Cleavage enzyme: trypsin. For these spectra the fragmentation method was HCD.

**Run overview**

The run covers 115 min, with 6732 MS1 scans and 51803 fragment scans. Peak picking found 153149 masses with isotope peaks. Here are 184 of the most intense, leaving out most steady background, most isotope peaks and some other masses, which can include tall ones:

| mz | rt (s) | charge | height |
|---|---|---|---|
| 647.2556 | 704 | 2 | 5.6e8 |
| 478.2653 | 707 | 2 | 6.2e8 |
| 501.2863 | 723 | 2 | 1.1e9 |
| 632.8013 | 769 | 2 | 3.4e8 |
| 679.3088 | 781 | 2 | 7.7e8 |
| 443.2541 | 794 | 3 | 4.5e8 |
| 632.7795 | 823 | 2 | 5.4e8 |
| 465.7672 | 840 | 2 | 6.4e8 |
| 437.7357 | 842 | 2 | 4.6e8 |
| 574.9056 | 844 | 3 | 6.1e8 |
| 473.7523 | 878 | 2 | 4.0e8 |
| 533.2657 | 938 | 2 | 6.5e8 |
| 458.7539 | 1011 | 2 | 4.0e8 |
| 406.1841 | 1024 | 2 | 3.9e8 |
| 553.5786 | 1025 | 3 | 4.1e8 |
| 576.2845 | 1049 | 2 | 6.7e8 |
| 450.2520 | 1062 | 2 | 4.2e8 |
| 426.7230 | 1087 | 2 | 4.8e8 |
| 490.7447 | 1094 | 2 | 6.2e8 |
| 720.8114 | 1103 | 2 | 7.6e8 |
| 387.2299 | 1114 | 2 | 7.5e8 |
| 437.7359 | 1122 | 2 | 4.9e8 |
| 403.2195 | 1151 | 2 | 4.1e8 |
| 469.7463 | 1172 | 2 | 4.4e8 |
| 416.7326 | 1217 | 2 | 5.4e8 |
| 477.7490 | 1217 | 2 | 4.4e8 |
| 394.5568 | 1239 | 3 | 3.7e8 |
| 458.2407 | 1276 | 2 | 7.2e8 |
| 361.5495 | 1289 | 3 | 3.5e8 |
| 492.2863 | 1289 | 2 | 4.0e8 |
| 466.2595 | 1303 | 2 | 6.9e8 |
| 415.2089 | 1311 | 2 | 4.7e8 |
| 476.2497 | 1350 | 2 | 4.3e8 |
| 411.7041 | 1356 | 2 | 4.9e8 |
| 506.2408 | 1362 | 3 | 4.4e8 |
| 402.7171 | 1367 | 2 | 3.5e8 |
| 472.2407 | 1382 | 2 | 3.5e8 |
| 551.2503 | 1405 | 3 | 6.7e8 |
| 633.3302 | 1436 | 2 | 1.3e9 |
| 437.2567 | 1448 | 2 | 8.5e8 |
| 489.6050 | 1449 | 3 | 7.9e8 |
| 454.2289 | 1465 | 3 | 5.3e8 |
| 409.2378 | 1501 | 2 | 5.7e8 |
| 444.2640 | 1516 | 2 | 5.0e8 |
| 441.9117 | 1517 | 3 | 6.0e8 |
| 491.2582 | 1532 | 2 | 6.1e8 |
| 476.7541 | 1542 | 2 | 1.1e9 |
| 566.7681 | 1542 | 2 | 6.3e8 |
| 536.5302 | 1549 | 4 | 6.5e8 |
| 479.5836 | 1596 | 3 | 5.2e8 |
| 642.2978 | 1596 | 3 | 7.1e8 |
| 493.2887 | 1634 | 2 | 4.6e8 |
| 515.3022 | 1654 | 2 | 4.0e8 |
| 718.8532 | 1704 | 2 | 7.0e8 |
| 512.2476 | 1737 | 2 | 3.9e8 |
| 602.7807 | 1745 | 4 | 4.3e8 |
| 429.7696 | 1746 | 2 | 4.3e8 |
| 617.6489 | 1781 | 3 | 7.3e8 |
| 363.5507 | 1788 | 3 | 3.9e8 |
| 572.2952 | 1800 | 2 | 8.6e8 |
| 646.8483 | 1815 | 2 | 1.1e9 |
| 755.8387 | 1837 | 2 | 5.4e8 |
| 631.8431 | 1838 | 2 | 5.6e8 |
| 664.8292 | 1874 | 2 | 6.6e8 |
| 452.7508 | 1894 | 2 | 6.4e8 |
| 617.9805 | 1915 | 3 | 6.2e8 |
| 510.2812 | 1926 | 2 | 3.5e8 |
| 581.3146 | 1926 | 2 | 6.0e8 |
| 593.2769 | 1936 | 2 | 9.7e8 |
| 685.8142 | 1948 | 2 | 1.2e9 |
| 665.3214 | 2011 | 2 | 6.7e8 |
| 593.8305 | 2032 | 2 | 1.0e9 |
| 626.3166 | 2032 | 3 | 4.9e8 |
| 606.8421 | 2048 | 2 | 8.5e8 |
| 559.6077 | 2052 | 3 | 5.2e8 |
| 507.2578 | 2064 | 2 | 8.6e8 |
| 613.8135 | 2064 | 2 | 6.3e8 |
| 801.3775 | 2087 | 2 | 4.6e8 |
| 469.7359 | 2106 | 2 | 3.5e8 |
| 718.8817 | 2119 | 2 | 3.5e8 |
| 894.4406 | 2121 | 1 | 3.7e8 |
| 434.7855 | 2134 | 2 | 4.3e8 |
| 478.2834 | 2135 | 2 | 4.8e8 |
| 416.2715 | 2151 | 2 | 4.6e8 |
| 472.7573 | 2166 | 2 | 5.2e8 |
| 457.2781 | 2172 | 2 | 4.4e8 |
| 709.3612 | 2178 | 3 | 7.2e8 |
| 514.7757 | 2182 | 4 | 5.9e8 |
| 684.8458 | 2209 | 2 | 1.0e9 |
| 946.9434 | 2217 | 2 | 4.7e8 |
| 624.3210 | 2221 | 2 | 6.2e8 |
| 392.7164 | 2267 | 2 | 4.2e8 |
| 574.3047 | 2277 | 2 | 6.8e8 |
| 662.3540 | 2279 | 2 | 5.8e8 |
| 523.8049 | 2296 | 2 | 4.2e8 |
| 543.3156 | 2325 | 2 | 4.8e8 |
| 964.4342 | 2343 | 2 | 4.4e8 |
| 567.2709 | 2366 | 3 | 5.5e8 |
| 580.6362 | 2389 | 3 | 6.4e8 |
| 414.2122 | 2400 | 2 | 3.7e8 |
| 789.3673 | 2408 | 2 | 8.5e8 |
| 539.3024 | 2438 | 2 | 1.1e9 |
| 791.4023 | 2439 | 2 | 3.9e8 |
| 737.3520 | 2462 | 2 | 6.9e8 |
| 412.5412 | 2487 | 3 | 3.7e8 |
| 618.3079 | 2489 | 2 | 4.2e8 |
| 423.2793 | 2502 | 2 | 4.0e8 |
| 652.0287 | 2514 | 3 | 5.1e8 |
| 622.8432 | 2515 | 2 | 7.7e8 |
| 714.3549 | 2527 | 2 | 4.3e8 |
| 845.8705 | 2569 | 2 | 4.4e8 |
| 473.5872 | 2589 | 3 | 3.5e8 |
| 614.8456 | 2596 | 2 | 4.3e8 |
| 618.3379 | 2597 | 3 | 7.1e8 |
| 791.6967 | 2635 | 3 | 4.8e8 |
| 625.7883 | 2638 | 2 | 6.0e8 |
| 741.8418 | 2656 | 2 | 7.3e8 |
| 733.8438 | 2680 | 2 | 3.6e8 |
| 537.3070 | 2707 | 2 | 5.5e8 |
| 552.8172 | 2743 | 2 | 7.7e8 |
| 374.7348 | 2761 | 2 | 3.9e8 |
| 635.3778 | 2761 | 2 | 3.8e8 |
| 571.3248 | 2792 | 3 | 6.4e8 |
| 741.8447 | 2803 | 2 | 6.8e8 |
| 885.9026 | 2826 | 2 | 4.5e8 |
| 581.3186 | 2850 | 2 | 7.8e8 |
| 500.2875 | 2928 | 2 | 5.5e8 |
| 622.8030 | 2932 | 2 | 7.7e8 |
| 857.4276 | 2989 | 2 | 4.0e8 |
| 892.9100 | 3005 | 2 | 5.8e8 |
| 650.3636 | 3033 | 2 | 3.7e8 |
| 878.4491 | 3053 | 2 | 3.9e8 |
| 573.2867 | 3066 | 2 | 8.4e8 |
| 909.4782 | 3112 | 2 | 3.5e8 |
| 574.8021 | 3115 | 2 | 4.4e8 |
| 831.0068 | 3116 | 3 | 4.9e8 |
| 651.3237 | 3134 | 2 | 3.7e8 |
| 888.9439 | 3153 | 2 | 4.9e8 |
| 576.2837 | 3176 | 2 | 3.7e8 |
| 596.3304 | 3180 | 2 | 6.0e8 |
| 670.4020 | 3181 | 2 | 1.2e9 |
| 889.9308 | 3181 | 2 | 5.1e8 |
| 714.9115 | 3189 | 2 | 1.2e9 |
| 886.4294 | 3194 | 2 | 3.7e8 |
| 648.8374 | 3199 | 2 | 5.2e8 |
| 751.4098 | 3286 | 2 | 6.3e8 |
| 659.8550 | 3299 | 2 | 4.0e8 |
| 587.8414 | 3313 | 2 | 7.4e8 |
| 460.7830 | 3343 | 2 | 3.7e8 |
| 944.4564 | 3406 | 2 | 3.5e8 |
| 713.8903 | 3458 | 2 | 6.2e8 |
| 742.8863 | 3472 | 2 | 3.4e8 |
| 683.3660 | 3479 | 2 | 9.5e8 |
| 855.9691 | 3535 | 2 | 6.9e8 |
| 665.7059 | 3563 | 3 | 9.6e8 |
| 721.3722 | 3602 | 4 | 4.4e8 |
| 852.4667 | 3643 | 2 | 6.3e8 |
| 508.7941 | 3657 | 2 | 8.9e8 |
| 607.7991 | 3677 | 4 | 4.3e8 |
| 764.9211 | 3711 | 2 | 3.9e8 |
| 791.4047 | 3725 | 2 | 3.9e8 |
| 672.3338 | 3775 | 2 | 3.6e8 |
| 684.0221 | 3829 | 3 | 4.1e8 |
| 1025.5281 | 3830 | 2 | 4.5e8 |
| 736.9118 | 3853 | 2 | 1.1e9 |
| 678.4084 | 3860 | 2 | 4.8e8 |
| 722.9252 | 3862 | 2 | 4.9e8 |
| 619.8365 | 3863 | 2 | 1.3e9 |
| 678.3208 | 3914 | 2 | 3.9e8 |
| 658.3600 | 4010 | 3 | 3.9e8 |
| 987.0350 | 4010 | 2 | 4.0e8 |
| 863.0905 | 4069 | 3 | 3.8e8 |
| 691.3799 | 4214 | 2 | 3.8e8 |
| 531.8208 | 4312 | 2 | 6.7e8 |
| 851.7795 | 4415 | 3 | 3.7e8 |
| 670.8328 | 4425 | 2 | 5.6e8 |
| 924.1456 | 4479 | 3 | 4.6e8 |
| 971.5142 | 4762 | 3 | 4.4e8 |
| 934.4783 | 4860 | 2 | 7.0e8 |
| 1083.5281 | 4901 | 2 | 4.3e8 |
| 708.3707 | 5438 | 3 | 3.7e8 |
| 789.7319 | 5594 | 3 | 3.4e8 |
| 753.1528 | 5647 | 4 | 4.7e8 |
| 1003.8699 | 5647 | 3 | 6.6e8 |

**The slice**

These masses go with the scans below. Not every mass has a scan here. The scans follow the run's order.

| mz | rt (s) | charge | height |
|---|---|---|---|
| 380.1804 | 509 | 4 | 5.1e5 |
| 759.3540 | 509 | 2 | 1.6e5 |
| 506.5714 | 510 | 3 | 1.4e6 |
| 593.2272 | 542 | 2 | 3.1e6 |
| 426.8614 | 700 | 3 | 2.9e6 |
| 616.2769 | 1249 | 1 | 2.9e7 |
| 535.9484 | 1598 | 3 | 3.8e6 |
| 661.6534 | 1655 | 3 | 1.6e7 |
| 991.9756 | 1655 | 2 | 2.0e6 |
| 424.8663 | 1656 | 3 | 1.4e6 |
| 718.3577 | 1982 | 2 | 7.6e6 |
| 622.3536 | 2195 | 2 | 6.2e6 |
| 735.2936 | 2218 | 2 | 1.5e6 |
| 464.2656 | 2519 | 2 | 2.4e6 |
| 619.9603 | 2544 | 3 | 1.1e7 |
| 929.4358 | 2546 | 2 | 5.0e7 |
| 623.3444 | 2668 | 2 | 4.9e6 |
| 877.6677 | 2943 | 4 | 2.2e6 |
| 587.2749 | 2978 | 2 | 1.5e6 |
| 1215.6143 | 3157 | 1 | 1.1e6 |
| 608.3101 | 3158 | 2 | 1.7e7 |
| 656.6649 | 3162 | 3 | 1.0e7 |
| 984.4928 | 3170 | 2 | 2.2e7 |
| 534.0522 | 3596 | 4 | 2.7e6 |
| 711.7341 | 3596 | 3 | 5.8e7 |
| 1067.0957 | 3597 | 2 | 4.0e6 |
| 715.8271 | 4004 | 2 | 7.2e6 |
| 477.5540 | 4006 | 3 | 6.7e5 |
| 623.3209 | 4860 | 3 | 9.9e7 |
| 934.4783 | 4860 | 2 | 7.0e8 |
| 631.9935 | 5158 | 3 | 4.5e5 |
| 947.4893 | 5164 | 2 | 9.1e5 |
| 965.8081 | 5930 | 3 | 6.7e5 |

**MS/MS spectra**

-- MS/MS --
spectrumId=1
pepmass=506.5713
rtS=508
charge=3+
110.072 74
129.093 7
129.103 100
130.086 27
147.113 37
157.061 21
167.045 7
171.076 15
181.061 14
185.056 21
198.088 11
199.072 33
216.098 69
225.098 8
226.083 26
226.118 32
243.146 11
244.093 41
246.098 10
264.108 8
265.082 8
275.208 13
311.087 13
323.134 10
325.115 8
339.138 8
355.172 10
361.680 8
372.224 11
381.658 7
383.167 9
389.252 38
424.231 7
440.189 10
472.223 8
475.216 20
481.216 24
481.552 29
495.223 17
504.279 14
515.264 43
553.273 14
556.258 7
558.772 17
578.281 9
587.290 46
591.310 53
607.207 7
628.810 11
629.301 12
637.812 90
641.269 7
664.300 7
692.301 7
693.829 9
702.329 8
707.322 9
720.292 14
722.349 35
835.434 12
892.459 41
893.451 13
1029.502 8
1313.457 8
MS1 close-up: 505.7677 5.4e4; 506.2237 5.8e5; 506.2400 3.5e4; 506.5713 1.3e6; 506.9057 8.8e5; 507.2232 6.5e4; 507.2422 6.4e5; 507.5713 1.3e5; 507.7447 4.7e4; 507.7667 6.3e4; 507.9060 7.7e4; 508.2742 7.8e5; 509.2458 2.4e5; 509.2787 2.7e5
Suggested sequence: NETGSHGLMSDNKK
Match confidence: 99%
Identified fragments: 147.113 y1 | 275.208 y2 | 389.252 y3 | 504.279 y4 | 591.310 y5 | 722.349 y6 | 361.680 y6^2+ | 835.434 y7 | 892.459 y8 | 515.264 y9^2+ | 558.772 y10^2+ | 587.290 y11^2+ | 637.812 y12^2+ | 702.329 y13^2+ | 244.093 b2 | 129.103 y1-18 | 130.086 y1-17 | 372.224 y3-17 | 578.281 y11-18^2+ | 628.810 y12-18^2+ | 629.301 y12-17^2+ | 693.829 y13-17^2+ | 226.083 b2-18 | 216.098 a2 | 225.098 internal SH | 243.146 internal NK | 383.167 internal TGSH | 110.072 imm(H)

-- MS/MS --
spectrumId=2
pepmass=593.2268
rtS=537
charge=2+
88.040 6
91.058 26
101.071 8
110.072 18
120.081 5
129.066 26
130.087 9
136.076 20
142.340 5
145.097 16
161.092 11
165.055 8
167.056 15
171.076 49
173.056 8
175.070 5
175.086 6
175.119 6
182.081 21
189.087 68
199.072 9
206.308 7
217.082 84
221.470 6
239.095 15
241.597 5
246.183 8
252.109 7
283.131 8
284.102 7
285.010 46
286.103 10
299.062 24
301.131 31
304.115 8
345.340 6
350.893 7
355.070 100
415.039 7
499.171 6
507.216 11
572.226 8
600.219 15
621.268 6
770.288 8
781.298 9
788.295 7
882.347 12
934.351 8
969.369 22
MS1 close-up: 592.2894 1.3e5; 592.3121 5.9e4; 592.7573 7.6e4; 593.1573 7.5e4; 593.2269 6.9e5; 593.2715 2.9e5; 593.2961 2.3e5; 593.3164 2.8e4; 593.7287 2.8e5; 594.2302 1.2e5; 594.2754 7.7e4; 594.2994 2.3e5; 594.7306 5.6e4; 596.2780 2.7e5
Suggested sequence: TDSTC[Carbamidomethyl]NHSTY
Match confidence: 99%
Identified fragments: 182.081 y1 | 283.131 y2 | 507.216 y4 | 621.268 y5 | 781.298 y6 | 882.347 y7 | 969.369 y8 | 217.082 b2 | 304.115 b3 | 199.072 b2-18 | 286.103 b3-18 | 189.087 a2 | 499.171 internal C[Carbamidomethyl]NHS | 88.040 imm(D) | 110.072 imm(H) | 136.076 imm(Y)

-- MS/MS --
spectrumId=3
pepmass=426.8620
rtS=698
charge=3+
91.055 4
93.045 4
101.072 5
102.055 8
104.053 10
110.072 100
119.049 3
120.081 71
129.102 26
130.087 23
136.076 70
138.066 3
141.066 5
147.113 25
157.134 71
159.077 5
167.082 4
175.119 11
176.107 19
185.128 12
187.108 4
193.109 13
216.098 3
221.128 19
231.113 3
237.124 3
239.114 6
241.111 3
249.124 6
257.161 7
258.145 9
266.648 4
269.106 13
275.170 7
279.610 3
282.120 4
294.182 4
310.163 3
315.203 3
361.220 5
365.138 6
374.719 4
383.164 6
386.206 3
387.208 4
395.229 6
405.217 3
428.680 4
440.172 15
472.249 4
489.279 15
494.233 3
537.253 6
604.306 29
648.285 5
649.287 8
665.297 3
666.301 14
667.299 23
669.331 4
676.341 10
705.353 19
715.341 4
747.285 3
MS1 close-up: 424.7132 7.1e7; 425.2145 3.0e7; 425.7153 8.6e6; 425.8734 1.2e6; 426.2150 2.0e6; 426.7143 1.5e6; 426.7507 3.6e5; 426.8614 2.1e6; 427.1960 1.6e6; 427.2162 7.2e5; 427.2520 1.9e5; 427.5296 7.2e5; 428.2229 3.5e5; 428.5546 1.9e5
Suggested sequence: HMNGYGSHTFK
Match confidence: 99%
Identified fragments: 147.113 y1 | 294.182 y2 | 395.229 y3 | 266.648 y4^2+ | 310.163 y5^2+ | 676.341 y6 | 269.106 b2 | 440.172 b4 | 747.285 b7 | 129.102 y1-18 | 130.087 y1-17 | 365.138 b3-18 | 241.111 a2 | 221.128 internal TF-28 | 231.113 internal TF-18 | 239.114 internal HT | 249.124 internal TF | 282.120 internal GSH | 104.053 imm(M) | 110.072 imm(H) | 120.081 imm(F) | 136.076 imm(Y)

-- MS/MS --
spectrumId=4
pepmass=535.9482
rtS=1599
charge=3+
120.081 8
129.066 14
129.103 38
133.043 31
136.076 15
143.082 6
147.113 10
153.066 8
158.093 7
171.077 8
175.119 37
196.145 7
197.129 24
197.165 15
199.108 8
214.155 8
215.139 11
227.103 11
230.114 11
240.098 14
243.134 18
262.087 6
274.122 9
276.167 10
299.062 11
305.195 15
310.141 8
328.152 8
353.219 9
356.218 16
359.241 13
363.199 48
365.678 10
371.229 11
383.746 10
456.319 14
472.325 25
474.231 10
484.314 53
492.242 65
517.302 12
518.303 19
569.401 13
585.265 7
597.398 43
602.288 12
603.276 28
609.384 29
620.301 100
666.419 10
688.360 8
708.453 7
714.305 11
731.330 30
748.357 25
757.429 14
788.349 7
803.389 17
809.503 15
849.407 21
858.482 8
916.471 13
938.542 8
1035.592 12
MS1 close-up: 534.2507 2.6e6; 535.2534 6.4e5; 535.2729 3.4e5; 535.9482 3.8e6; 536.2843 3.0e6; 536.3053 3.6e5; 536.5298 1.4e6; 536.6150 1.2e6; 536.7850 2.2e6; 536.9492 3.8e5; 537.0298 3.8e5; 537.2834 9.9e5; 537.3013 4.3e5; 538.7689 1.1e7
Suggested sequence: KLEILC[Carbamidomethyl]TQQESTR
Match confidence: 99%
Identified fragments: 175.119 y1 | 276.167 y2 | 363.199 y3 | 492.242 y4 | 620.301 y5 | 748.357 y6 | 849.407 y7 | 371.229 b3 | 484.314 b4 | 597.398 b5 | 757.429 b6 | 858.482 b7 | 158.093 y1-17 | 474.231 y4-18 | 602.288 y5-18 | 603.276 y5-17 | 731.330 y6-17 | 365.678 y6-18^2+ | 353.219 b3-18 | 456.319 a4 | 569.401 a5 | 215.139 internal LE-28 | 230.114 internal TQ | 243.134 internal LE | 262.087 internal C[Carbamidomethyl]T | 274.122 internal LC[Carbamidomethyl] | 356.218 internal LEI | 133.043 imm(C(cam))
Another precursor seems to contribute: QIQEHEQNTPETVHLIAR (4+, m/z 536.53): 359.241 y3 | 472.325 y4 | 609.384 y5 | 708.453 y6 | 809.503 y7 | 938.542 y8 | 1035.592 y9

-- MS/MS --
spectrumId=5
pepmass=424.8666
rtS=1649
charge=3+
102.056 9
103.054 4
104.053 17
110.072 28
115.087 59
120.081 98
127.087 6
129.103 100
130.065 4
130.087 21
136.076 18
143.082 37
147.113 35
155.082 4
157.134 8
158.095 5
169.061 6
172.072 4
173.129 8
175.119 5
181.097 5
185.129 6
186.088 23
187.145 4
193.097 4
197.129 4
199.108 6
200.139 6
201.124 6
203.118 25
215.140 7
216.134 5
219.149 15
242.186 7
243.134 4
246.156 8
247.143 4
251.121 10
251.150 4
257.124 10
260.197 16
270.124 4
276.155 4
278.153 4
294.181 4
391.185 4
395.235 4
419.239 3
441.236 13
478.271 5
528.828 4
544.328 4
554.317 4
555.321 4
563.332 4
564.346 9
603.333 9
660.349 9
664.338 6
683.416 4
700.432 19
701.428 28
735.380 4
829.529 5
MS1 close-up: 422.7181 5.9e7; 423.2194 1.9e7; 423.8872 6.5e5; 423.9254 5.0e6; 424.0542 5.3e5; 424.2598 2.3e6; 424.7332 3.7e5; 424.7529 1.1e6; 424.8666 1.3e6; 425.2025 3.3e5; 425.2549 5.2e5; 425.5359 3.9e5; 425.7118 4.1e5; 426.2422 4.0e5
Suggested sequence: FMNGYGAHTFK
Match confidence: 95%
Identified fragments: 147.113 y1 | 294.181 y2 | 395.235 y3 | 603.333 y5 | 660.349 y6 | 129.103 y1-18 | 130.087 y1-17 | 251.121 a2 | 104.053 imm(M) | 110.072 imm(H) | 120.081 imm(F) | 136.076 imm(Y)

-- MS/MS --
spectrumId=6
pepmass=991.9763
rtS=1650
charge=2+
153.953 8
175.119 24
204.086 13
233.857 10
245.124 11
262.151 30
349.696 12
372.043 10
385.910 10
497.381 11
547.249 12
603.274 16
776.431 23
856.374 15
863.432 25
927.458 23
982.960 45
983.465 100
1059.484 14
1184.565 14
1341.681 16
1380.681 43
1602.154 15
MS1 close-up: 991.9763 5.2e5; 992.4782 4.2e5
Suggested sequence: EETSRPVSQLSQYSESR
Match confidence: 90%
Identified fragments: 175.119 y1 | 262.151 y2 | 856.374 y7 | 1184.565 y10 | 1380.681 y12 | 927.458 y16^2+ | 603.274 b5 | 245.124 y2-17 | 982.960 parent-18^2+ | 983.465 parent-17^2+

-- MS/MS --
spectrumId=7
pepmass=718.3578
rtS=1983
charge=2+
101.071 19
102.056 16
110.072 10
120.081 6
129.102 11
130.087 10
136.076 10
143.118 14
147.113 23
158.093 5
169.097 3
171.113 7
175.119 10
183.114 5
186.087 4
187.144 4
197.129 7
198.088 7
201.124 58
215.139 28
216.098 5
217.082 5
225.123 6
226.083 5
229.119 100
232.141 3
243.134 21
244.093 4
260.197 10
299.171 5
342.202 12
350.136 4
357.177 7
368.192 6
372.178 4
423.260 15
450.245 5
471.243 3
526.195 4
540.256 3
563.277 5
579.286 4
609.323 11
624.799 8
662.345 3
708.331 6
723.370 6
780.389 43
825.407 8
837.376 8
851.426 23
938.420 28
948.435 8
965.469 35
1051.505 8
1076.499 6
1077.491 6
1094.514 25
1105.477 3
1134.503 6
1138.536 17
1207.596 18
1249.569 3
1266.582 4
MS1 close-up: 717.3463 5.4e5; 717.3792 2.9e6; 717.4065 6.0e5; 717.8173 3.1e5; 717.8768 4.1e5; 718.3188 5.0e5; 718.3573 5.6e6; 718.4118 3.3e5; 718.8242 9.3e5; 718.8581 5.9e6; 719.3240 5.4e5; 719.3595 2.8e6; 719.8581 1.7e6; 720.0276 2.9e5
Suggested sequence: VELENAGNGEYLK
Match confidence: 99%
Identified fragments: 147.113 y1 | 260.197 y2 | 423.260 y3 | 609.323 y5 | 723.370 y6 | 780.389 y7 | 851.426 y8 | 965.469 y9 | 1094.514 y10 | 1207.596 y11 | 229.119 b2 | 342.202 b3 | 471.243 b4 | 129.102 y1-18 | 130.087 y1-17 | 948.435 y9-17 | 1076.499 y10-18 | 1077.491 y10-17 | 201.124 a2 | 158.093 internal NA-28 | 186.087 internal NA | 215.139 internal EL-28 | 216.098 internal EN-28 | 225.123 internal EL-18 | 226.083 internal EN-18 | 243.134 internal EL | 244.093 internal EN | 350.136 internal GEY | 357.177 internal LEN | 372.178 internal ELE | 102.056 imm(E) | 136.076 imm(Y)

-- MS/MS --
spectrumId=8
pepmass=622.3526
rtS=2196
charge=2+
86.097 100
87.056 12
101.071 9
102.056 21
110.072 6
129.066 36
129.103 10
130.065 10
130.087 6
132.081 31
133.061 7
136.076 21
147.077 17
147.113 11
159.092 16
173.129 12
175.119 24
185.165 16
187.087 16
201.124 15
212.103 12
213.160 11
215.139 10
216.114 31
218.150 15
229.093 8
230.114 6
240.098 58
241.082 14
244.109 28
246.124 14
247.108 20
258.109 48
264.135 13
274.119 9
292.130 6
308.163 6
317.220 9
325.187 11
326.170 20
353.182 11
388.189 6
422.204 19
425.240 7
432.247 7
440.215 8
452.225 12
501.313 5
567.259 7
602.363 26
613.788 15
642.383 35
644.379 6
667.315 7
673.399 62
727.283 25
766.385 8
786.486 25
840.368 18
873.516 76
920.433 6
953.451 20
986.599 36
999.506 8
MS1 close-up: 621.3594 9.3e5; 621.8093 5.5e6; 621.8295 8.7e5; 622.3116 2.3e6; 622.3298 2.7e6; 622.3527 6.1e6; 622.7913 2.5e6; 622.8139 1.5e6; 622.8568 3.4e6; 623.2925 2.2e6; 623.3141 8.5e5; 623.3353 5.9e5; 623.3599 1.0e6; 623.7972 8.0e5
Suggested sequence: EQISLATQVVR
Match confidence: 99%
Identified fragments: 175.119 y1 | 501.313 y4 | 602.363 y5 | 673.399 y6 | 786.486 y7 | 873.516 y8 | 986.599 y9 | 258.109 b2 | 240.098 b2-18 | 241.082 b2-17 | 353.182 b3-18 | 440.215 b4-18 | 102.056 a1 | 230.114 a2 | 173.129 internal IS-28 | 201.124 internal IS | 86.097 imm(L/I) | 101.071 imm(Q)
Another precursor seems to contribute: GWNNEPLDVAK (2+, m/z 621.81): 147.113 y1 | 218.150 y2 | 244.109 b2 | 317.220 y3 | 432.247 y4 | 642.383 y6 | 999.506 y9

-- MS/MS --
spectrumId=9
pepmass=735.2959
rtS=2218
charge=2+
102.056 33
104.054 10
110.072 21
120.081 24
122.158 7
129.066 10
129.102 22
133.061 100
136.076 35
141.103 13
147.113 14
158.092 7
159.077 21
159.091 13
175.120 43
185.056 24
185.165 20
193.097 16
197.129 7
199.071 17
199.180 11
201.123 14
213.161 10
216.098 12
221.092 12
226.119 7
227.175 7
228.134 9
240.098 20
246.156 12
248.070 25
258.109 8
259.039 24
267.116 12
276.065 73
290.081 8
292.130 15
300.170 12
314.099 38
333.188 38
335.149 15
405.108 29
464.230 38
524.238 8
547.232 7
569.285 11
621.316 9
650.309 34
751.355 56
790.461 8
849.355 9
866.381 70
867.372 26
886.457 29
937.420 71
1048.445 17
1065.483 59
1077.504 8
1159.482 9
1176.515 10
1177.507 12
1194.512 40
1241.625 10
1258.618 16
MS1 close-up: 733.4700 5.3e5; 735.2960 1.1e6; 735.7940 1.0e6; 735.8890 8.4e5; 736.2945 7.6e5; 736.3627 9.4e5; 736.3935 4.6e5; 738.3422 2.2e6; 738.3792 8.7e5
Suggested sequence: DC[Carbamidomethyl]EQADTWMSAR
Match confidence: 99%
Identified fragments: 175.120 y1 | 246.156 y2 | 333.188 y3 | 464.230 y4 | 650.309 y5 | 751.355 y6 | 866.381 y7 | 937.420 y8 | 1065.483 y9 | 1194.512 y10 | 276.065 b2 | 405.108 b3 | 158.092 y1-17 | 849.355 y7-17 | 1048.445 y9-17 | 524.238 y9-18^2+ | 1176.515 y10-18 | 1177.507 y10-17 | 248.070 a2 | 159.077 internal SA | 240.098 internal EQ-18 | 258.109 internal EQ | 290.081 internal C[Carbamidomethyl]E | 102.056 imm(E) | 104.054 imm(M) | 159.091 imm(W)

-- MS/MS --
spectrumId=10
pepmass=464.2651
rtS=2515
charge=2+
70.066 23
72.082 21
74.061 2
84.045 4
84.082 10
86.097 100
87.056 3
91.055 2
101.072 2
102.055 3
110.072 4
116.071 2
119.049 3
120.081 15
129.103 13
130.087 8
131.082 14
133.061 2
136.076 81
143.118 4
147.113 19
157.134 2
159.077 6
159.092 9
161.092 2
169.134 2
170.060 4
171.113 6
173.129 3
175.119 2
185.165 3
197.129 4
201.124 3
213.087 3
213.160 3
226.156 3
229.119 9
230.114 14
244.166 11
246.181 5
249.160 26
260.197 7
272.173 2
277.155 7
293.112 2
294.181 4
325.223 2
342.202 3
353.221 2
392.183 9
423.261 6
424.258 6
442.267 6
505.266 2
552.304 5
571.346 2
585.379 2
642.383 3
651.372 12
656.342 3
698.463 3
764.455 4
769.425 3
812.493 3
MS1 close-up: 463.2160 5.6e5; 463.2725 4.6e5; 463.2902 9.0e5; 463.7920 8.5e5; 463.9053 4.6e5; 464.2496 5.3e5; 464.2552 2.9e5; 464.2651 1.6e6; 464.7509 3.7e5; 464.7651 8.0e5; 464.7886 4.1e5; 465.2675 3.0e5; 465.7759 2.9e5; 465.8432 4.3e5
Suggested sequence: YLVEYLK
Match confidence: 99%
Identified fragments: 147.113 y1 | 260.197 y2 | 423.261 y3 | 552.304 y4 | 651.372 y5 | 764.455 y6 | 277.155 b2 | 505.266 b4 | 129.103 y1-18 | 130.087 y1-17 | 249.160 a2 | 185.165 internal LV-28 | 201.124 internal VE-28 | 213.160 internal LV | 229.119 internal VE | 293.112 internal EY | 342.202 internal LVE | 392.183 internal VEY | 72.082 imm(V) | 84.045 imm(E-18) | 84.082 imm(K-17) | 86.097 imm(L/I) | 102.055 imm(E) | 136.076 imm(Y)

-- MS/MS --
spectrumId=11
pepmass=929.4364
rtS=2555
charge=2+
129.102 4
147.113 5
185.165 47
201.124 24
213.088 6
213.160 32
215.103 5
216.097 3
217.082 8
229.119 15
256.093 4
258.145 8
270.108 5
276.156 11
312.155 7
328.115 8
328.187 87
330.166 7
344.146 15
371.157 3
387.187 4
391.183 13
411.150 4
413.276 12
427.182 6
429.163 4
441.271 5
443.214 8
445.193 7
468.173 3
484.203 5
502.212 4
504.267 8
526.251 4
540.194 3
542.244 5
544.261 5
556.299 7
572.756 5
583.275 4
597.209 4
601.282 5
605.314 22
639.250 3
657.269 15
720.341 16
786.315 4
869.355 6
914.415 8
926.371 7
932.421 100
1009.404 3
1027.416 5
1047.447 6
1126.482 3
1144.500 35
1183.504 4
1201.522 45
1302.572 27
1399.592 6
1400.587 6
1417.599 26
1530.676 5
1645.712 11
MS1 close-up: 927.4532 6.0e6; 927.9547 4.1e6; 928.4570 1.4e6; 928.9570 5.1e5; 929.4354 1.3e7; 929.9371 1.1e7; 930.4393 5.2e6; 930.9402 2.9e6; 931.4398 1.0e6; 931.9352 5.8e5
Suggested sequence: IVDIDTGPDPDDTLDEK
Match confidence: 99%
Identified fragments: 147.113 y1 | 276.156 y2 | 391.183 y3 | 504.267 y4 | 605.314 y5 | 720.341 y6 | 932.421 y8 | 1047.447 y9 | 1144.500 y10 | 572.756 y10^2+ | 1201.522 y11 | 1302.572 y12 | 1417.599 y13 | 1530.676 y14 | 1645.712 y15 | 213.160 b2 | 328.187 b3 | 441.271 b4 | 556.299 b5 | 129.102 y1-18 | 258.145 y2-18 | 914.415 y8-18 | 1126.482 y10-18 | 1183.504 y11-18 | 1399.592 y13-18 | 185.165 a2 | 413.276 a4 | 201.124 internal DI-28 | 213.088 internal PD | 215.103 internal VD | 217.082 internal DT | 229.119 internal DI | 270.108 internal GPD | 312.155 internal IDT-18 | 328.115 internal DPD | 330.166 internal IDT | 344.146 internal DID | 371.157 internal DTGP | 387.187 internal IDTG | 429.163 internal PDDT | 443.214 internal VDID | 445.193 internal DIDT | 540.194 internal PDPDD | 542.244 internal PDDTL | 657.269 internal PDDTLD | 1400.587 y13-18 13C

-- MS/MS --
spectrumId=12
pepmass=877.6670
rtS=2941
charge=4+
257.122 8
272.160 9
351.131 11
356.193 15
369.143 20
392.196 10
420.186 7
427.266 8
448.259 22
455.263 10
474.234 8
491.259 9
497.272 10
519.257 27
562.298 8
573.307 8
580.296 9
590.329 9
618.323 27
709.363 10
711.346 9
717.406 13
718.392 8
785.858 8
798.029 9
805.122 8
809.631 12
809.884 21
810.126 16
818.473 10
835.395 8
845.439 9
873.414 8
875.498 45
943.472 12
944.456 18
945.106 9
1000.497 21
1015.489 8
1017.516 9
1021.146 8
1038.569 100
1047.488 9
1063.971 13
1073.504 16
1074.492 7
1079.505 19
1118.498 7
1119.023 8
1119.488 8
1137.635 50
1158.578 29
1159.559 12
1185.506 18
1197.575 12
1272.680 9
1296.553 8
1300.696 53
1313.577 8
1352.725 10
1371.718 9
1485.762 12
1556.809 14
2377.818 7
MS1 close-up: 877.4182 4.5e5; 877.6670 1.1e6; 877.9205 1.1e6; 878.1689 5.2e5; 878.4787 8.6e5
Suggested sequence: GLTPGLHGFHVHQYGDSTN[Deamidated]GC[Carbamidomethyl]ISAGPHFNPFGK
Match confidence: 50%
Other contenders: GLTPGLHGFHVHQYGDSTNGC[Carbamidomethyl]ISAGPHFNPFGK at M+1 [20%]; something else [30%]
Either deamidation, or the instrument picked a heavier isotope.
Identified fragments (first sequence): 448.259 y4 | 562.298 y5 | 709.363 y6 | 943.472 y8 | 1000.497 y9 | 1158.578 y11 | 1063.971 y20^2+ | 798.029 y22^3+ | 1079.505 y30^3+ | 272.160 b3 | 1017.516 b10 | 1119.488 y21-17^2+ | 618.323 b12-18^2+ | 944.456 b18-17^2+ | 873.414 parent-17^4+

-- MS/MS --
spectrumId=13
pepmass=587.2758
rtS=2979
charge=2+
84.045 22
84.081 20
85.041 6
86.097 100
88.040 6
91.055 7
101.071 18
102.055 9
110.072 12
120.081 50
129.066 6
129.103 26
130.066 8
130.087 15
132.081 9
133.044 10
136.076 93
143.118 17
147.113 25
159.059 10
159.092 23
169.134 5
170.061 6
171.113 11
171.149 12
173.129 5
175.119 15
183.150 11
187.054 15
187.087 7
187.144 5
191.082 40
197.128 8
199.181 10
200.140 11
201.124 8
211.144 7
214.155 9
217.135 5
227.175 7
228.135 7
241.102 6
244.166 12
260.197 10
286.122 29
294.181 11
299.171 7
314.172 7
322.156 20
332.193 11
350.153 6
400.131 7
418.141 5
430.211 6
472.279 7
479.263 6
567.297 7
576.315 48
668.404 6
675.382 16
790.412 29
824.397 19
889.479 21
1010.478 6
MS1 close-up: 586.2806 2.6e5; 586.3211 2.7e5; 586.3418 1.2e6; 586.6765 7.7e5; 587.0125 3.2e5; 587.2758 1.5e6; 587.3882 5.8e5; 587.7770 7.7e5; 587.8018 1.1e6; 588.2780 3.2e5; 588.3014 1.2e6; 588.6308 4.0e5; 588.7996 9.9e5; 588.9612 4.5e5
Suggested sequence: YWEQC[Carbamidomethyl]IFK
Match confidence: 99%
Identified fragments: 147.113 y1 | 294.181 y2 | 567.297 y4 | 824.397 y6 | 1010.478 y7 | 350.153 b2 | 129.103 y1-18 | 130.087 y1-17 | 322.156 a2 | 400.131 internal EQC[Carbamidomethyl]-18 | 418.141 internal EQC[Carbamidomethyl] | 84.045 imm(E-18) | 84.081 imm(K-17) | 86.097 imm(L/I) | 101.071 imm(Q) | 102.055 imm(E) | 120.081 imm(F) | 133.044 imm(C(cam)) | 136.076 imm(Y) | 159.092 imm(W)

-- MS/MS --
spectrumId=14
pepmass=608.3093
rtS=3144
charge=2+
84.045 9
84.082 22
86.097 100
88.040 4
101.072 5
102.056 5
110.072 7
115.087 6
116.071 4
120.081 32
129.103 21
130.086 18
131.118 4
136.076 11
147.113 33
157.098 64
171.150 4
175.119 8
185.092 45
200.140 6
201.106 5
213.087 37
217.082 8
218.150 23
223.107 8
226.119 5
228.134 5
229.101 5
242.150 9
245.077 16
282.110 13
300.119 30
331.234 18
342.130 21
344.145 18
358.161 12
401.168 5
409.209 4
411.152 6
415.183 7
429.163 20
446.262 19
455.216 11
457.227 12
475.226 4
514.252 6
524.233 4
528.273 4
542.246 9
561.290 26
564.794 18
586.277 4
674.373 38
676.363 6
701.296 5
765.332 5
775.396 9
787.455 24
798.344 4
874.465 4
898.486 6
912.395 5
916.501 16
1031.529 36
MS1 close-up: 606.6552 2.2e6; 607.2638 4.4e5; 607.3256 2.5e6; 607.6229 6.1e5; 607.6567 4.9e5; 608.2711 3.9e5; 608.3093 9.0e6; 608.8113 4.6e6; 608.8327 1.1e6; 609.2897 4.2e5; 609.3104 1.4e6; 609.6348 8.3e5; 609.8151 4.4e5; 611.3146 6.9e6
Suggested sequence: SPDELIDDLAK
Match confidence: 99%
Identified fragments: 147.113 y1 | 218.150 y2 | 331.234 y3 | 446.262 y4 | 561.290 y5 | 674.373 y6 | 787.455 y7 | 916.501 y8 | 1031.529 y9 | 564.794 y10^2+ | 185.092 b2 | 300.119 b3 | 429.163 b4 | 542.246 b5 | 129.103 y1-18 | 130.086 y1-17 | 200.140 y2-18 | 898.486 y8-18 | 282.110 b3-18 | 411.152 b4-18 | 524.233 b5-18 | 157.098 a2 | 401.168 a4 | 514.252 a5 | 213.087 internal PD | 217.082 internal DE-28 | 245.077 internal DE | 342.130 internal PDE | 344.145 internal IDD | 358.161 internal DEL | 415.183 internal DDLA | 455.216 internal PDEL | 457.227 internal LIDD | 84.045 imm(E-18) | 84.082 imm(K-17) | 86.097 imm(L/I) | 88.040 imm(D) | 102.056 imm(E)

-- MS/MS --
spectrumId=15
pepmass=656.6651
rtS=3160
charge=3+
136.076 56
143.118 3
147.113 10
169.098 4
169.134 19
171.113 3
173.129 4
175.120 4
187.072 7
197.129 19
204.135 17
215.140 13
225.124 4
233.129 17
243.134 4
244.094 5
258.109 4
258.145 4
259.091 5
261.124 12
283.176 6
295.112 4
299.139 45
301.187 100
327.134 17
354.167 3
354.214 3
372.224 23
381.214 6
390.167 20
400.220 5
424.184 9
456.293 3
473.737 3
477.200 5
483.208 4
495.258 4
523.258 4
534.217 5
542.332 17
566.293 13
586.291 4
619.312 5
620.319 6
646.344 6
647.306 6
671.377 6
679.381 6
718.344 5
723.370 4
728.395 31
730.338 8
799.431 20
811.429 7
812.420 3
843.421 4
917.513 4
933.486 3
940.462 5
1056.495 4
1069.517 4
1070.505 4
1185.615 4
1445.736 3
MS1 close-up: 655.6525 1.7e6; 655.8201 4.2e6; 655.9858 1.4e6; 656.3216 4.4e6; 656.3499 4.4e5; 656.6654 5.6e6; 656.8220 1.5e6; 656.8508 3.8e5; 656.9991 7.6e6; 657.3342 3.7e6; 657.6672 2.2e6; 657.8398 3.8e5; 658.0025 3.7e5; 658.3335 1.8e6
Suggested sequence: YYPVPYESGLAGEGLAPGK
Match confidence: 99%
Identified fragments: 147.113 y1 | 204.135 y2 | 301.187 y3 | 372.224 y4 | 542.332 y6 | 671.377 y7 | 728.395 y8 | 799.431 y9 | 400.220 y9^2+ | 1185.615 y13 | 1445.736 y15 | 723.370 y15^2+ | 327.134 b2 | 424.184 b3 | 523.258 b4 | 283.176 y3-18 | 354.214 y4-18 | 812.420 y17-18^2+ | 299.139 a2 | 495.258 a4 | 143.118 internal GL-28 | 169.098 internal AP | 169.134 internal PV-28 | 171.113 internal GL | 187.072 internal GE | 197.129 internal PV | 233.129 internal YP-28 | 244.094 internal GEG | 258.109 internal AGE | 258.145 internal SGL | 261.124 internal YP | 390.167 internal PYE | 477.200 internal PYES | 586.291 internal PVPYE | 647.306 internal PYESGL | 136.076 imm(Y)

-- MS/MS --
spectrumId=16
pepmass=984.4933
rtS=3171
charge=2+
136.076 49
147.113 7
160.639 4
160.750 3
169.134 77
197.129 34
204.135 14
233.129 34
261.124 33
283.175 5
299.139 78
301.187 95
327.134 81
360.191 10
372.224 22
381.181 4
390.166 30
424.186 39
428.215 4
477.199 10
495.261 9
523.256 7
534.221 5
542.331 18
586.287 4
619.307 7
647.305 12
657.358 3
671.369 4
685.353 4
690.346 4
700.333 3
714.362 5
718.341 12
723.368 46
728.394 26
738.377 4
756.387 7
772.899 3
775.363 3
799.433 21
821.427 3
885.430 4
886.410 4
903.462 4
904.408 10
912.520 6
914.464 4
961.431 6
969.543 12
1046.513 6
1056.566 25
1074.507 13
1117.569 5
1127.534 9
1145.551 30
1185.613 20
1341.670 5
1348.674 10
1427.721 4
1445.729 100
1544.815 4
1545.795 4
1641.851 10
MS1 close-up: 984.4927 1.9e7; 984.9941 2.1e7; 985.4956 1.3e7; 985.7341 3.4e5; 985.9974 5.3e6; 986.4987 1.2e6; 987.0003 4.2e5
Same neutral mass as scan 15, in a different charge state and at about the same time. Shared peaks include scan 15's y4, y6, y7, y8, y9, y13, y15 and y15^2+.
Suggested sequence: YYPVPYESGLAGEGLAPGK
Match confidence: 99%
Identified fragments: 147.113 y1 | 204.135 y2 | 301.187 y3 | 372.224 y4 | 542.331 y6 | 671.369 y7 | 728.394 y8 | 799.433 y9 | 912.520 y10 | 969.543 y11 | 1056.566 y12 | 1185.613 y13 | 1348.674 y14 | 1445.729 y15 | 723.368 y15^2+ | 772.899 y16^2+ | 1641.851 y17 | 821.427 y17^2+ | 327.134 b2 | 424.186 b3 | 523.256 b4 | 283.175 y3-18 | 1427.721 y15-18 | 714.362 y15-18^2+ | 299.139 a2 | 495.261 a4 | 169.134 internal PV-28 | 197.129 internal PV | 233.129 internal YP-28 | 261.124 internal YP | 360.191 internal YPV | 390.166 internal PYE | 477.199 internal PYES | 534.221 internal PYESG | 586.287 internal PVPYE | 647.305 internal PYESGL | 136.076 imm(Y)

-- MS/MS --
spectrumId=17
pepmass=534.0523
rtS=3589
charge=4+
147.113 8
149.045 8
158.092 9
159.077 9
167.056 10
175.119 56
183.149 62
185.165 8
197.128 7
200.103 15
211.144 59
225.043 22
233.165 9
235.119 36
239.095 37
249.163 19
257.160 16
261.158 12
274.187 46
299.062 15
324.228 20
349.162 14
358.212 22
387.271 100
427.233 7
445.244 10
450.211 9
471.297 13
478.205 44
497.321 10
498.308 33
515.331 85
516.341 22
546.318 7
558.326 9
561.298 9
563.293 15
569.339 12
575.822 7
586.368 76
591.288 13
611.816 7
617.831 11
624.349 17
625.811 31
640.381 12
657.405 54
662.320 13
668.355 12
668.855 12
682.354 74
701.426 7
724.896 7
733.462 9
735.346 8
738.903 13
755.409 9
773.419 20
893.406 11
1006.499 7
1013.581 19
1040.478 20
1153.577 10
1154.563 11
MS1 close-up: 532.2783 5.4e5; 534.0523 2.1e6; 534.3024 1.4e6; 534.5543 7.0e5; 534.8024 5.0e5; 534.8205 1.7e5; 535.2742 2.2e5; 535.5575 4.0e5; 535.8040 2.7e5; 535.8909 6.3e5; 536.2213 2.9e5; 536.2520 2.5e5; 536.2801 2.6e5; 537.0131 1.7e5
Suggested sequence: IPIFSASGLPHNEIAAQIVR
Match confidence: 99%
Identified fragments: 175.119 y1 | 274.187 y2 | 387.271 y3 | 515.331 y4 | 586.368 y5 | 657.405 y6 | 1013.581 y9 | 575.822 y10^2+ | 624.349 y11^2+ | 211.144 b2 | 324.228 b3 | 471.297 b4 | 558.326 b5 | 773.419 b8 | 617.831 b12^2+ | 682.354 b13^2+ | 738.903 b14^2+ | 158.092 y1-17 | 257.160 y2-17 | 497.321 y4-18 | 498.308 y4-17 | 569.339 y5-17 | 640.381 y6-17 | 755.409 b8-18 | 183.149 a2 | 159.077 internal SA | 200.103 internal AQ | 233.165 internal IF-28 | 235.119 internal PH | 261.158 internal IF | 349.162 internal PHN | 358.212 internal PIF | 445.244 internal PIFS | 478.205 internal PHNE | 591.288 internal PHNEI

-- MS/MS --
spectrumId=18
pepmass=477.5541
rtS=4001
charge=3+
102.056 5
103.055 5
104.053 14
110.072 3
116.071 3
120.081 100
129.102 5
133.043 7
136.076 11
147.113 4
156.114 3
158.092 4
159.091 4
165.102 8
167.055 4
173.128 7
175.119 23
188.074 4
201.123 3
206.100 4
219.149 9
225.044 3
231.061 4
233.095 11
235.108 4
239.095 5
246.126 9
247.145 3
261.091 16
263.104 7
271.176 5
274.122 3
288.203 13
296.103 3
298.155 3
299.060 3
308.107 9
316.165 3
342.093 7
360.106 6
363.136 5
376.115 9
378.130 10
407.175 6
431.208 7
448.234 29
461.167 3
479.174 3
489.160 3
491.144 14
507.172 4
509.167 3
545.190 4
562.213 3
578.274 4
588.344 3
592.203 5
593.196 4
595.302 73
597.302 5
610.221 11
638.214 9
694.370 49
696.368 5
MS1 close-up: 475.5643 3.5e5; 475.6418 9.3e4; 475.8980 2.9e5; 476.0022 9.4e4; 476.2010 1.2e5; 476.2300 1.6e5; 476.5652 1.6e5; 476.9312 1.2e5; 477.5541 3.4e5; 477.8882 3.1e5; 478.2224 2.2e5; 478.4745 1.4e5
Suggested sequence: MEDDFVVFC[Carbamidomethyl]IR
Match confidence: 99%
Identified fragments: 175.119 y1 | 288.203 y2 | 448.234 y3 | 595.302 y4 | 298.155 y4^2+ | 694.370 y5 | 261.091 b2 | 376.115 b3 | 491.144 b4 | 638.214 b5 | 158.092 y1-17 | 271.176 y2-17 | 431.208 y3-17 | 578.274 y4-17 | 233.095 a2 | 610.221 a5 | 219.149 internal FV-28 | 231.061 internal DD | 235.108 internal DF-28 | 246.126 internal C[Carbamidomethyl]I-28 | 247.145 internal FV | 263.104 internal DF | 274.122 internal C[Carbamidomethyl]I | 308.107 internal FC[Carbamidomethyl] | 342.093 internal EDD-18 | 360.106 internal EDD | 378.130 internal DDF | 407.175 internal VFC[Carbamidomethyl] | 507.172 internal EDDF | 102.056 imm(E) | 104.053 imm(M) | 120.081 imm(F) | 133.043 imm(C(cam))

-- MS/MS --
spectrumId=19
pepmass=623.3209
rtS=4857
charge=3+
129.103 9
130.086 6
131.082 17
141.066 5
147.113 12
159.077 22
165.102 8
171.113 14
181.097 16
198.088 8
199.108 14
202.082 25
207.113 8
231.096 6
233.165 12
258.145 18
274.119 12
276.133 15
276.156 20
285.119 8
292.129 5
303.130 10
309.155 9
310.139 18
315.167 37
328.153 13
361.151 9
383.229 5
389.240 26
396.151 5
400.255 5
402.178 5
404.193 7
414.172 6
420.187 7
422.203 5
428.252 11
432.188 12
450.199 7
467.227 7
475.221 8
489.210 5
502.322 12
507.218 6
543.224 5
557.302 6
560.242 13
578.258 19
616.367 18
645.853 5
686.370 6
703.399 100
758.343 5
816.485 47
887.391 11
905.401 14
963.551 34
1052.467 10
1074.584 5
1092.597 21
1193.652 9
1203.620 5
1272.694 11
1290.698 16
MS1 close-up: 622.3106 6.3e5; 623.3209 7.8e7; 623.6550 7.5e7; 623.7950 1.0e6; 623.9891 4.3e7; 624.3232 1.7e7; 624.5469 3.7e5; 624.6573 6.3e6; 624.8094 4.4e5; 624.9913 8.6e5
Suggested sequence: ASGSFQPTEFLSNLLEK
Match confidence: 99%
Identified fragments: 147.113 y1 | 276.156 y2 | 389.240 y3 | 502.322 y4 | 616.367 y5 | 703.399 y6 | 816.485 y7 | 963.551 y8 | 1092.597 y9 | 1193.652 y10 | 1290.698 y11 | 645.853 y11^2+ | 159.077 b2 | 303.130 b4 | 450.199 b5 | 578.258 b6 | 905.401 b9 | 1052.467 b10 | 129.103 y1-18 | 130.086 y1-17 | 258.145 y2-18 | 686.370 y6-17 | 1074.584 y9-18 | 1272.694 y11-18 | 141.066 b2-18 | 198.088 b3-18 | 285.119 b4-18 | 432.188 b5-18 | 560.242 b6-18 | 758.343 b8-18 | 887.391 b9-18 | 131.082 a2 | 422.203 a5 | 171.113 internal PT-28 | 181.097 internal PT-18 | 199.108 internal PT | 202.082 internal SN | 231.096 internal TE | 274.119 internal GSF-18 | 276.133 internal FQ | 292.129 internal GSF | 310.139 internal PTE-18 | 315.167 internal LSN | 328.153 internal PTE | 420.187 internal GSFQ | 428.252 internal LSNL | 475.221 internal PTEF

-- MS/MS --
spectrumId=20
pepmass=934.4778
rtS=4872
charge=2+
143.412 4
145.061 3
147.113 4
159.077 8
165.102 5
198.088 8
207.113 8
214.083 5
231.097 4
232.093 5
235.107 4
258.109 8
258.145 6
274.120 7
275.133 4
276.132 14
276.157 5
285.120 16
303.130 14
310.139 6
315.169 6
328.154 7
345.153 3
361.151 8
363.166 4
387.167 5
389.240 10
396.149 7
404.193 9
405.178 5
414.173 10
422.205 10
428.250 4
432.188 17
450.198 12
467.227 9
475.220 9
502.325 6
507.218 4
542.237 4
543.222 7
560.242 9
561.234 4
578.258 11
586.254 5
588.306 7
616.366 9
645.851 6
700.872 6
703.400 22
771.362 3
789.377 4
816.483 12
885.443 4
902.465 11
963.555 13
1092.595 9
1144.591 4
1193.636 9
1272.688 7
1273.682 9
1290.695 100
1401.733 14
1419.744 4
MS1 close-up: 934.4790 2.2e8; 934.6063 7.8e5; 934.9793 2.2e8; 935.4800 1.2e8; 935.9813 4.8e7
Same neutral mass as scan 19, at another charge and at about the same time. Shared peaks include that scan's y5, y6, y7, y8, y9, y10, y11 and y11^2+.
Suggested sequence: ASGSFQPTEFLSNLLEK
Match confidence: 99%
Identified fragments: 147.113 y1 | 276.157 y2 | 389.240 y3 | 502.325 y4 | 616.366 y5 | 703.400 y6 | 816.483 y7 | 963.555 y8 | 1092.595 y9 | 1193.636 y10 | 1290.695 y11 | 645.851 y11^2+ | 159.077 b2 | 303.130 b4 | 450.198 b5 | 578.258 b6 | 258.145 y2-18 | 1272.688 y11-18 | 1401.733 y12-17 | 700.872 y12-18^2+ | 198.088 b3-18 | 285.120 b4-18 | 432.188 b5-18 | 560.242 b6-18 | 561.234 b6-17 | 275.133 a4 | 422.205 a5 | 145.061 internal SG | 207.113 internal SF-28 | 214.083 internal SGS-18 | 231.097 internal TE | 232.093 internal SGS | 235.107 internal SF | 315.169 internal LSN | 345.153 internal SFQ-18 | 363.166 internal SFQ | 428.250 internal LSNL | 475.220 internal PTEF | 588.306 internal PTEFL | 1273.682 y11-18 13C

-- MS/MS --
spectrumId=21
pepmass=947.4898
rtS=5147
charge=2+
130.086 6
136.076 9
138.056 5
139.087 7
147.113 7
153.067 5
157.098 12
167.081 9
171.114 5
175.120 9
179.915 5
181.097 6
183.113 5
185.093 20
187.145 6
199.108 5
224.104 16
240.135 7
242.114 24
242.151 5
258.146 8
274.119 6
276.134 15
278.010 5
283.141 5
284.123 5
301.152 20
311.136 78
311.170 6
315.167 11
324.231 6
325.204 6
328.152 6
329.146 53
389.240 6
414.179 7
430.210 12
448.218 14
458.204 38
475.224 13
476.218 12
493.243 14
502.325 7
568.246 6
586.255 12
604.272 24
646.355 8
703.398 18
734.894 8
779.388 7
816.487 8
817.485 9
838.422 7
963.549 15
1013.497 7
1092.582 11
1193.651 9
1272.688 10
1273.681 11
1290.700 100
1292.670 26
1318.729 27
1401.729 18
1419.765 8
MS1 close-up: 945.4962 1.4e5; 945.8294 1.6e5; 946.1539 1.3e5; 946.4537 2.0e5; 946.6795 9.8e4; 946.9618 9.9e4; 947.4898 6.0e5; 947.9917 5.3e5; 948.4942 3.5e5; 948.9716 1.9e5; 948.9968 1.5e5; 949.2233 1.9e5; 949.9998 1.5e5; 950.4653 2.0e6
Against scan 20, the neutral mass is about 26.02 Da heavier. Shared peaks include scan 20's y3, y4, y6, y7, y8, y9, y10 and y11. Shifted by that mass: that scan's b4 to 329.146, b5 to 476.218, b6 to 604.272.
Suggested sequence: [Delta:H(2)C(2)]-ASGSFQPTEFLSNLLEK
Match confidence: 90%
Identified fragments: 147.113 y1 | 389.240 y3 | 502.325 y4 | 703.398 y6 | 816.487 y7 | 963.549 y8 | 1092.582 y9 | 1193.651 y10 | 1290.700 y11 | 185.093 b2 | 242.114 b3 | 329.146 b4 | 476.218 b5 | 604.272 b6 | 130.086 y1-17 | 258.146 y2-18 | 1272.688 y11-18 | 1273.681 y11-17 | 1401.729 y12-17 | 167.081 b2-18 | 224.104 b3-18 | 311.136 b4-18 | 458.204 b5-18 | 586.255 b6-18 | 157.098 a2 | 301.152 a4 | 448.218 a5 | 171.114 internal PT-28 | 181.097 internal PT-18 | 199.108 internal PT | 276.134 internal FQ | 315.167 internal LSN | 328.152 internal PTE

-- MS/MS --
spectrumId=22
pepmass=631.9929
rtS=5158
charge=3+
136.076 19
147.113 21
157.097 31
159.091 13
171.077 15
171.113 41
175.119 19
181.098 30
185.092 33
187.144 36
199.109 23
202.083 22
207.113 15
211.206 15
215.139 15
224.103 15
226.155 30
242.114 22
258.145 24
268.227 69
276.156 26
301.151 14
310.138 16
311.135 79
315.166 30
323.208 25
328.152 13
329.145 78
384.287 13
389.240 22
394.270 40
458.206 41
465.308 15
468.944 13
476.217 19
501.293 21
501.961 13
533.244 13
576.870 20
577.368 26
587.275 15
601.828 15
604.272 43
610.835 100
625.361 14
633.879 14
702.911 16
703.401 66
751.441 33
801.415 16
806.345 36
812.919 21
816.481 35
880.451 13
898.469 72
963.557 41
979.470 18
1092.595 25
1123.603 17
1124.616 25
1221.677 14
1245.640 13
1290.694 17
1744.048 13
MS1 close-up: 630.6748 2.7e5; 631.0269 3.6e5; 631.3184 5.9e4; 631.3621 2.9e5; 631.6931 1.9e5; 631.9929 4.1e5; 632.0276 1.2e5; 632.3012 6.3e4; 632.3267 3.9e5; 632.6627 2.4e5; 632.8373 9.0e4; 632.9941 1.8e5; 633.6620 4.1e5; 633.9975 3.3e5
The same neutral mass as scan 21, in a different charge state and at about the same time. Recurring here: scan 21's b6, y1, y3, y6, y7, y8, y9 and y11.
Suggested sequence: [Delta:H(2)C(2)]-ASGSFQPTEFLSNLLEK
Match confidence: 90%
Identified fragments: 147.113 y1 | 276.156 y2 | 389.240 y3 | 703.401 y6 | 816.481 y7 | 963.557 y8 | 1092.595 y9 | 1290.694 y11 | 185.092 b2 | 242.114 b3 | 329.145 b4 | 476.217 b5 | 604.272 b6 | 258.145 y2-18 | 224.103 b3-18 | 311.135 b4-18 | 458.206 b5-18 | 157.097 a2 | 301.151 a4 | 310.138 internal PTE-18 | 315.166 internal LSN | 328.152 internal PTE

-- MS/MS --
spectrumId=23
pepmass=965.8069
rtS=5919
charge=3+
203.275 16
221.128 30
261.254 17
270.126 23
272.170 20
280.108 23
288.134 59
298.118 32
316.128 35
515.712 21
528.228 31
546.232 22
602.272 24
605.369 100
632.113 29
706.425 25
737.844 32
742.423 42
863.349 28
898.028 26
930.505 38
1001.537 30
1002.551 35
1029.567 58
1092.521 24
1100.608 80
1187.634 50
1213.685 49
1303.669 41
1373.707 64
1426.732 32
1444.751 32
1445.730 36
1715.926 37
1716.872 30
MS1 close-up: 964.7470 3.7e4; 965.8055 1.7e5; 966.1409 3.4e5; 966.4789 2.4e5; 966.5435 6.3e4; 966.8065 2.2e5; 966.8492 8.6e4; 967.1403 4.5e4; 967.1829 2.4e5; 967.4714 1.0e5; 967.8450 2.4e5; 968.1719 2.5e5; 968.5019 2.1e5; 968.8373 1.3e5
Suggested sequence: EWFTMDALWSALAADSVASTHPLTFK
Match confidence: 90%
Identified fragments: 605.369 y5 | 742.423 y6 | 930.505 y8 | 1001.537 y9 | 1100.608 y10 | 1187.634 y11 | 1373.707 y13 | 1444.751 y14 | 1715.926 y17 | 316.128 b2 | 1426.732 y14-18 | 298.118 b2-18 | 546.232 b4-18 | 863.349 b7-18 | 288.134 a2

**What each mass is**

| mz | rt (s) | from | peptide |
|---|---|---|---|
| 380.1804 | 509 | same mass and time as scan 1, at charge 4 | NETGSHGLMSDNKK |
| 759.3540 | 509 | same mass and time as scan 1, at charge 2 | NETGSHGLMSDNKK |
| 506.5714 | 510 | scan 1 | NETGSHGLMSDNKK |
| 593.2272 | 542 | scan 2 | TDSTC[Carbamidomethyl]NHSTY |
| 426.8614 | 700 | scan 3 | HMNGYGSHTFK |
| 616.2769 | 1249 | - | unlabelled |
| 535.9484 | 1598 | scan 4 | KLEILC[Carbamidomethyl]TQQESTR |
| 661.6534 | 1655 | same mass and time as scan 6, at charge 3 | EETSRPVSQLSQYSESR |
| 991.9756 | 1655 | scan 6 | EETSRPVSQLSQYSESR |
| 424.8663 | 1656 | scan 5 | FMNGYGAHTFK |
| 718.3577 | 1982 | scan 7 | VELENAGNGEYLK |
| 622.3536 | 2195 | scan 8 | EQISLATQVVR |
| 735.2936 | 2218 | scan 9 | DC[Carbamidomethyl]EQADTWMSAR |
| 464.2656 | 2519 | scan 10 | YLVEYLK |
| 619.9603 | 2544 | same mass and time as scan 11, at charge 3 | IVDIDTGPDPDDTLDEK |
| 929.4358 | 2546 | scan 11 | IVDIDTGPDPDDTLDEK |
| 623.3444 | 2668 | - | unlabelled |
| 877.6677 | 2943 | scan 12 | GLTPGLHGFHVHQYGDSTN[Deamidated]GC[Carbamidomethyl]ISAGPHFNPFGK (only a guess) |
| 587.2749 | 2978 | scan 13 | YWEQC[Carbamidomethyl]IFK |
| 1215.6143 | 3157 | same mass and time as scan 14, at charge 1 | SPDELIDDLAK |
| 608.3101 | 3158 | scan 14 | SPDELIDDLAK |
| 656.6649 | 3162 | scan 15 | YYPVPYESGLAGEGLAPGK |
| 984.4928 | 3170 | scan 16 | YYPVPYESGLAGEGLAPGK |
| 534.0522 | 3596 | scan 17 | IPIFSASGLPHNEIAAQIVR |
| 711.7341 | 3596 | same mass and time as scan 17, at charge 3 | IPIFSASGLPHNEIAAQIVR |
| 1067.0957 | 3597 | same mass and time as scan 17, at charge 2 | IPIFSASGLPHNEIAAQIVR |
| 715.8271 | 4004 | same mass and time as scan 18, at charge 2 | MEDDFVVFC[Carbamidomethyl]IR |
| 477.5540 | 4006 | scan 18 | MEDDFVVFC[Carbamidomethyl]IR |
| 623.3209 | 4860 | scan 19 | ASGSFQPTEFLSNLLEK |
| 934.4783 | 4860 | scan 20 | ASGSFQPTEFLSNLLEK |
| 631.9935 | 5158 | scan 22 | [Delta:H(2)C(2)]-ASGSFQPTEFLSNLLEK |
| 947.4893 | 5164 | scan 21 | [Delta:H(2)C(2)]-ASGSFQPTEFLSNLLEK |
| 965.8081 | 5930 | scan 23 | EWFTMDALWSALAADSVASTHPLTFK |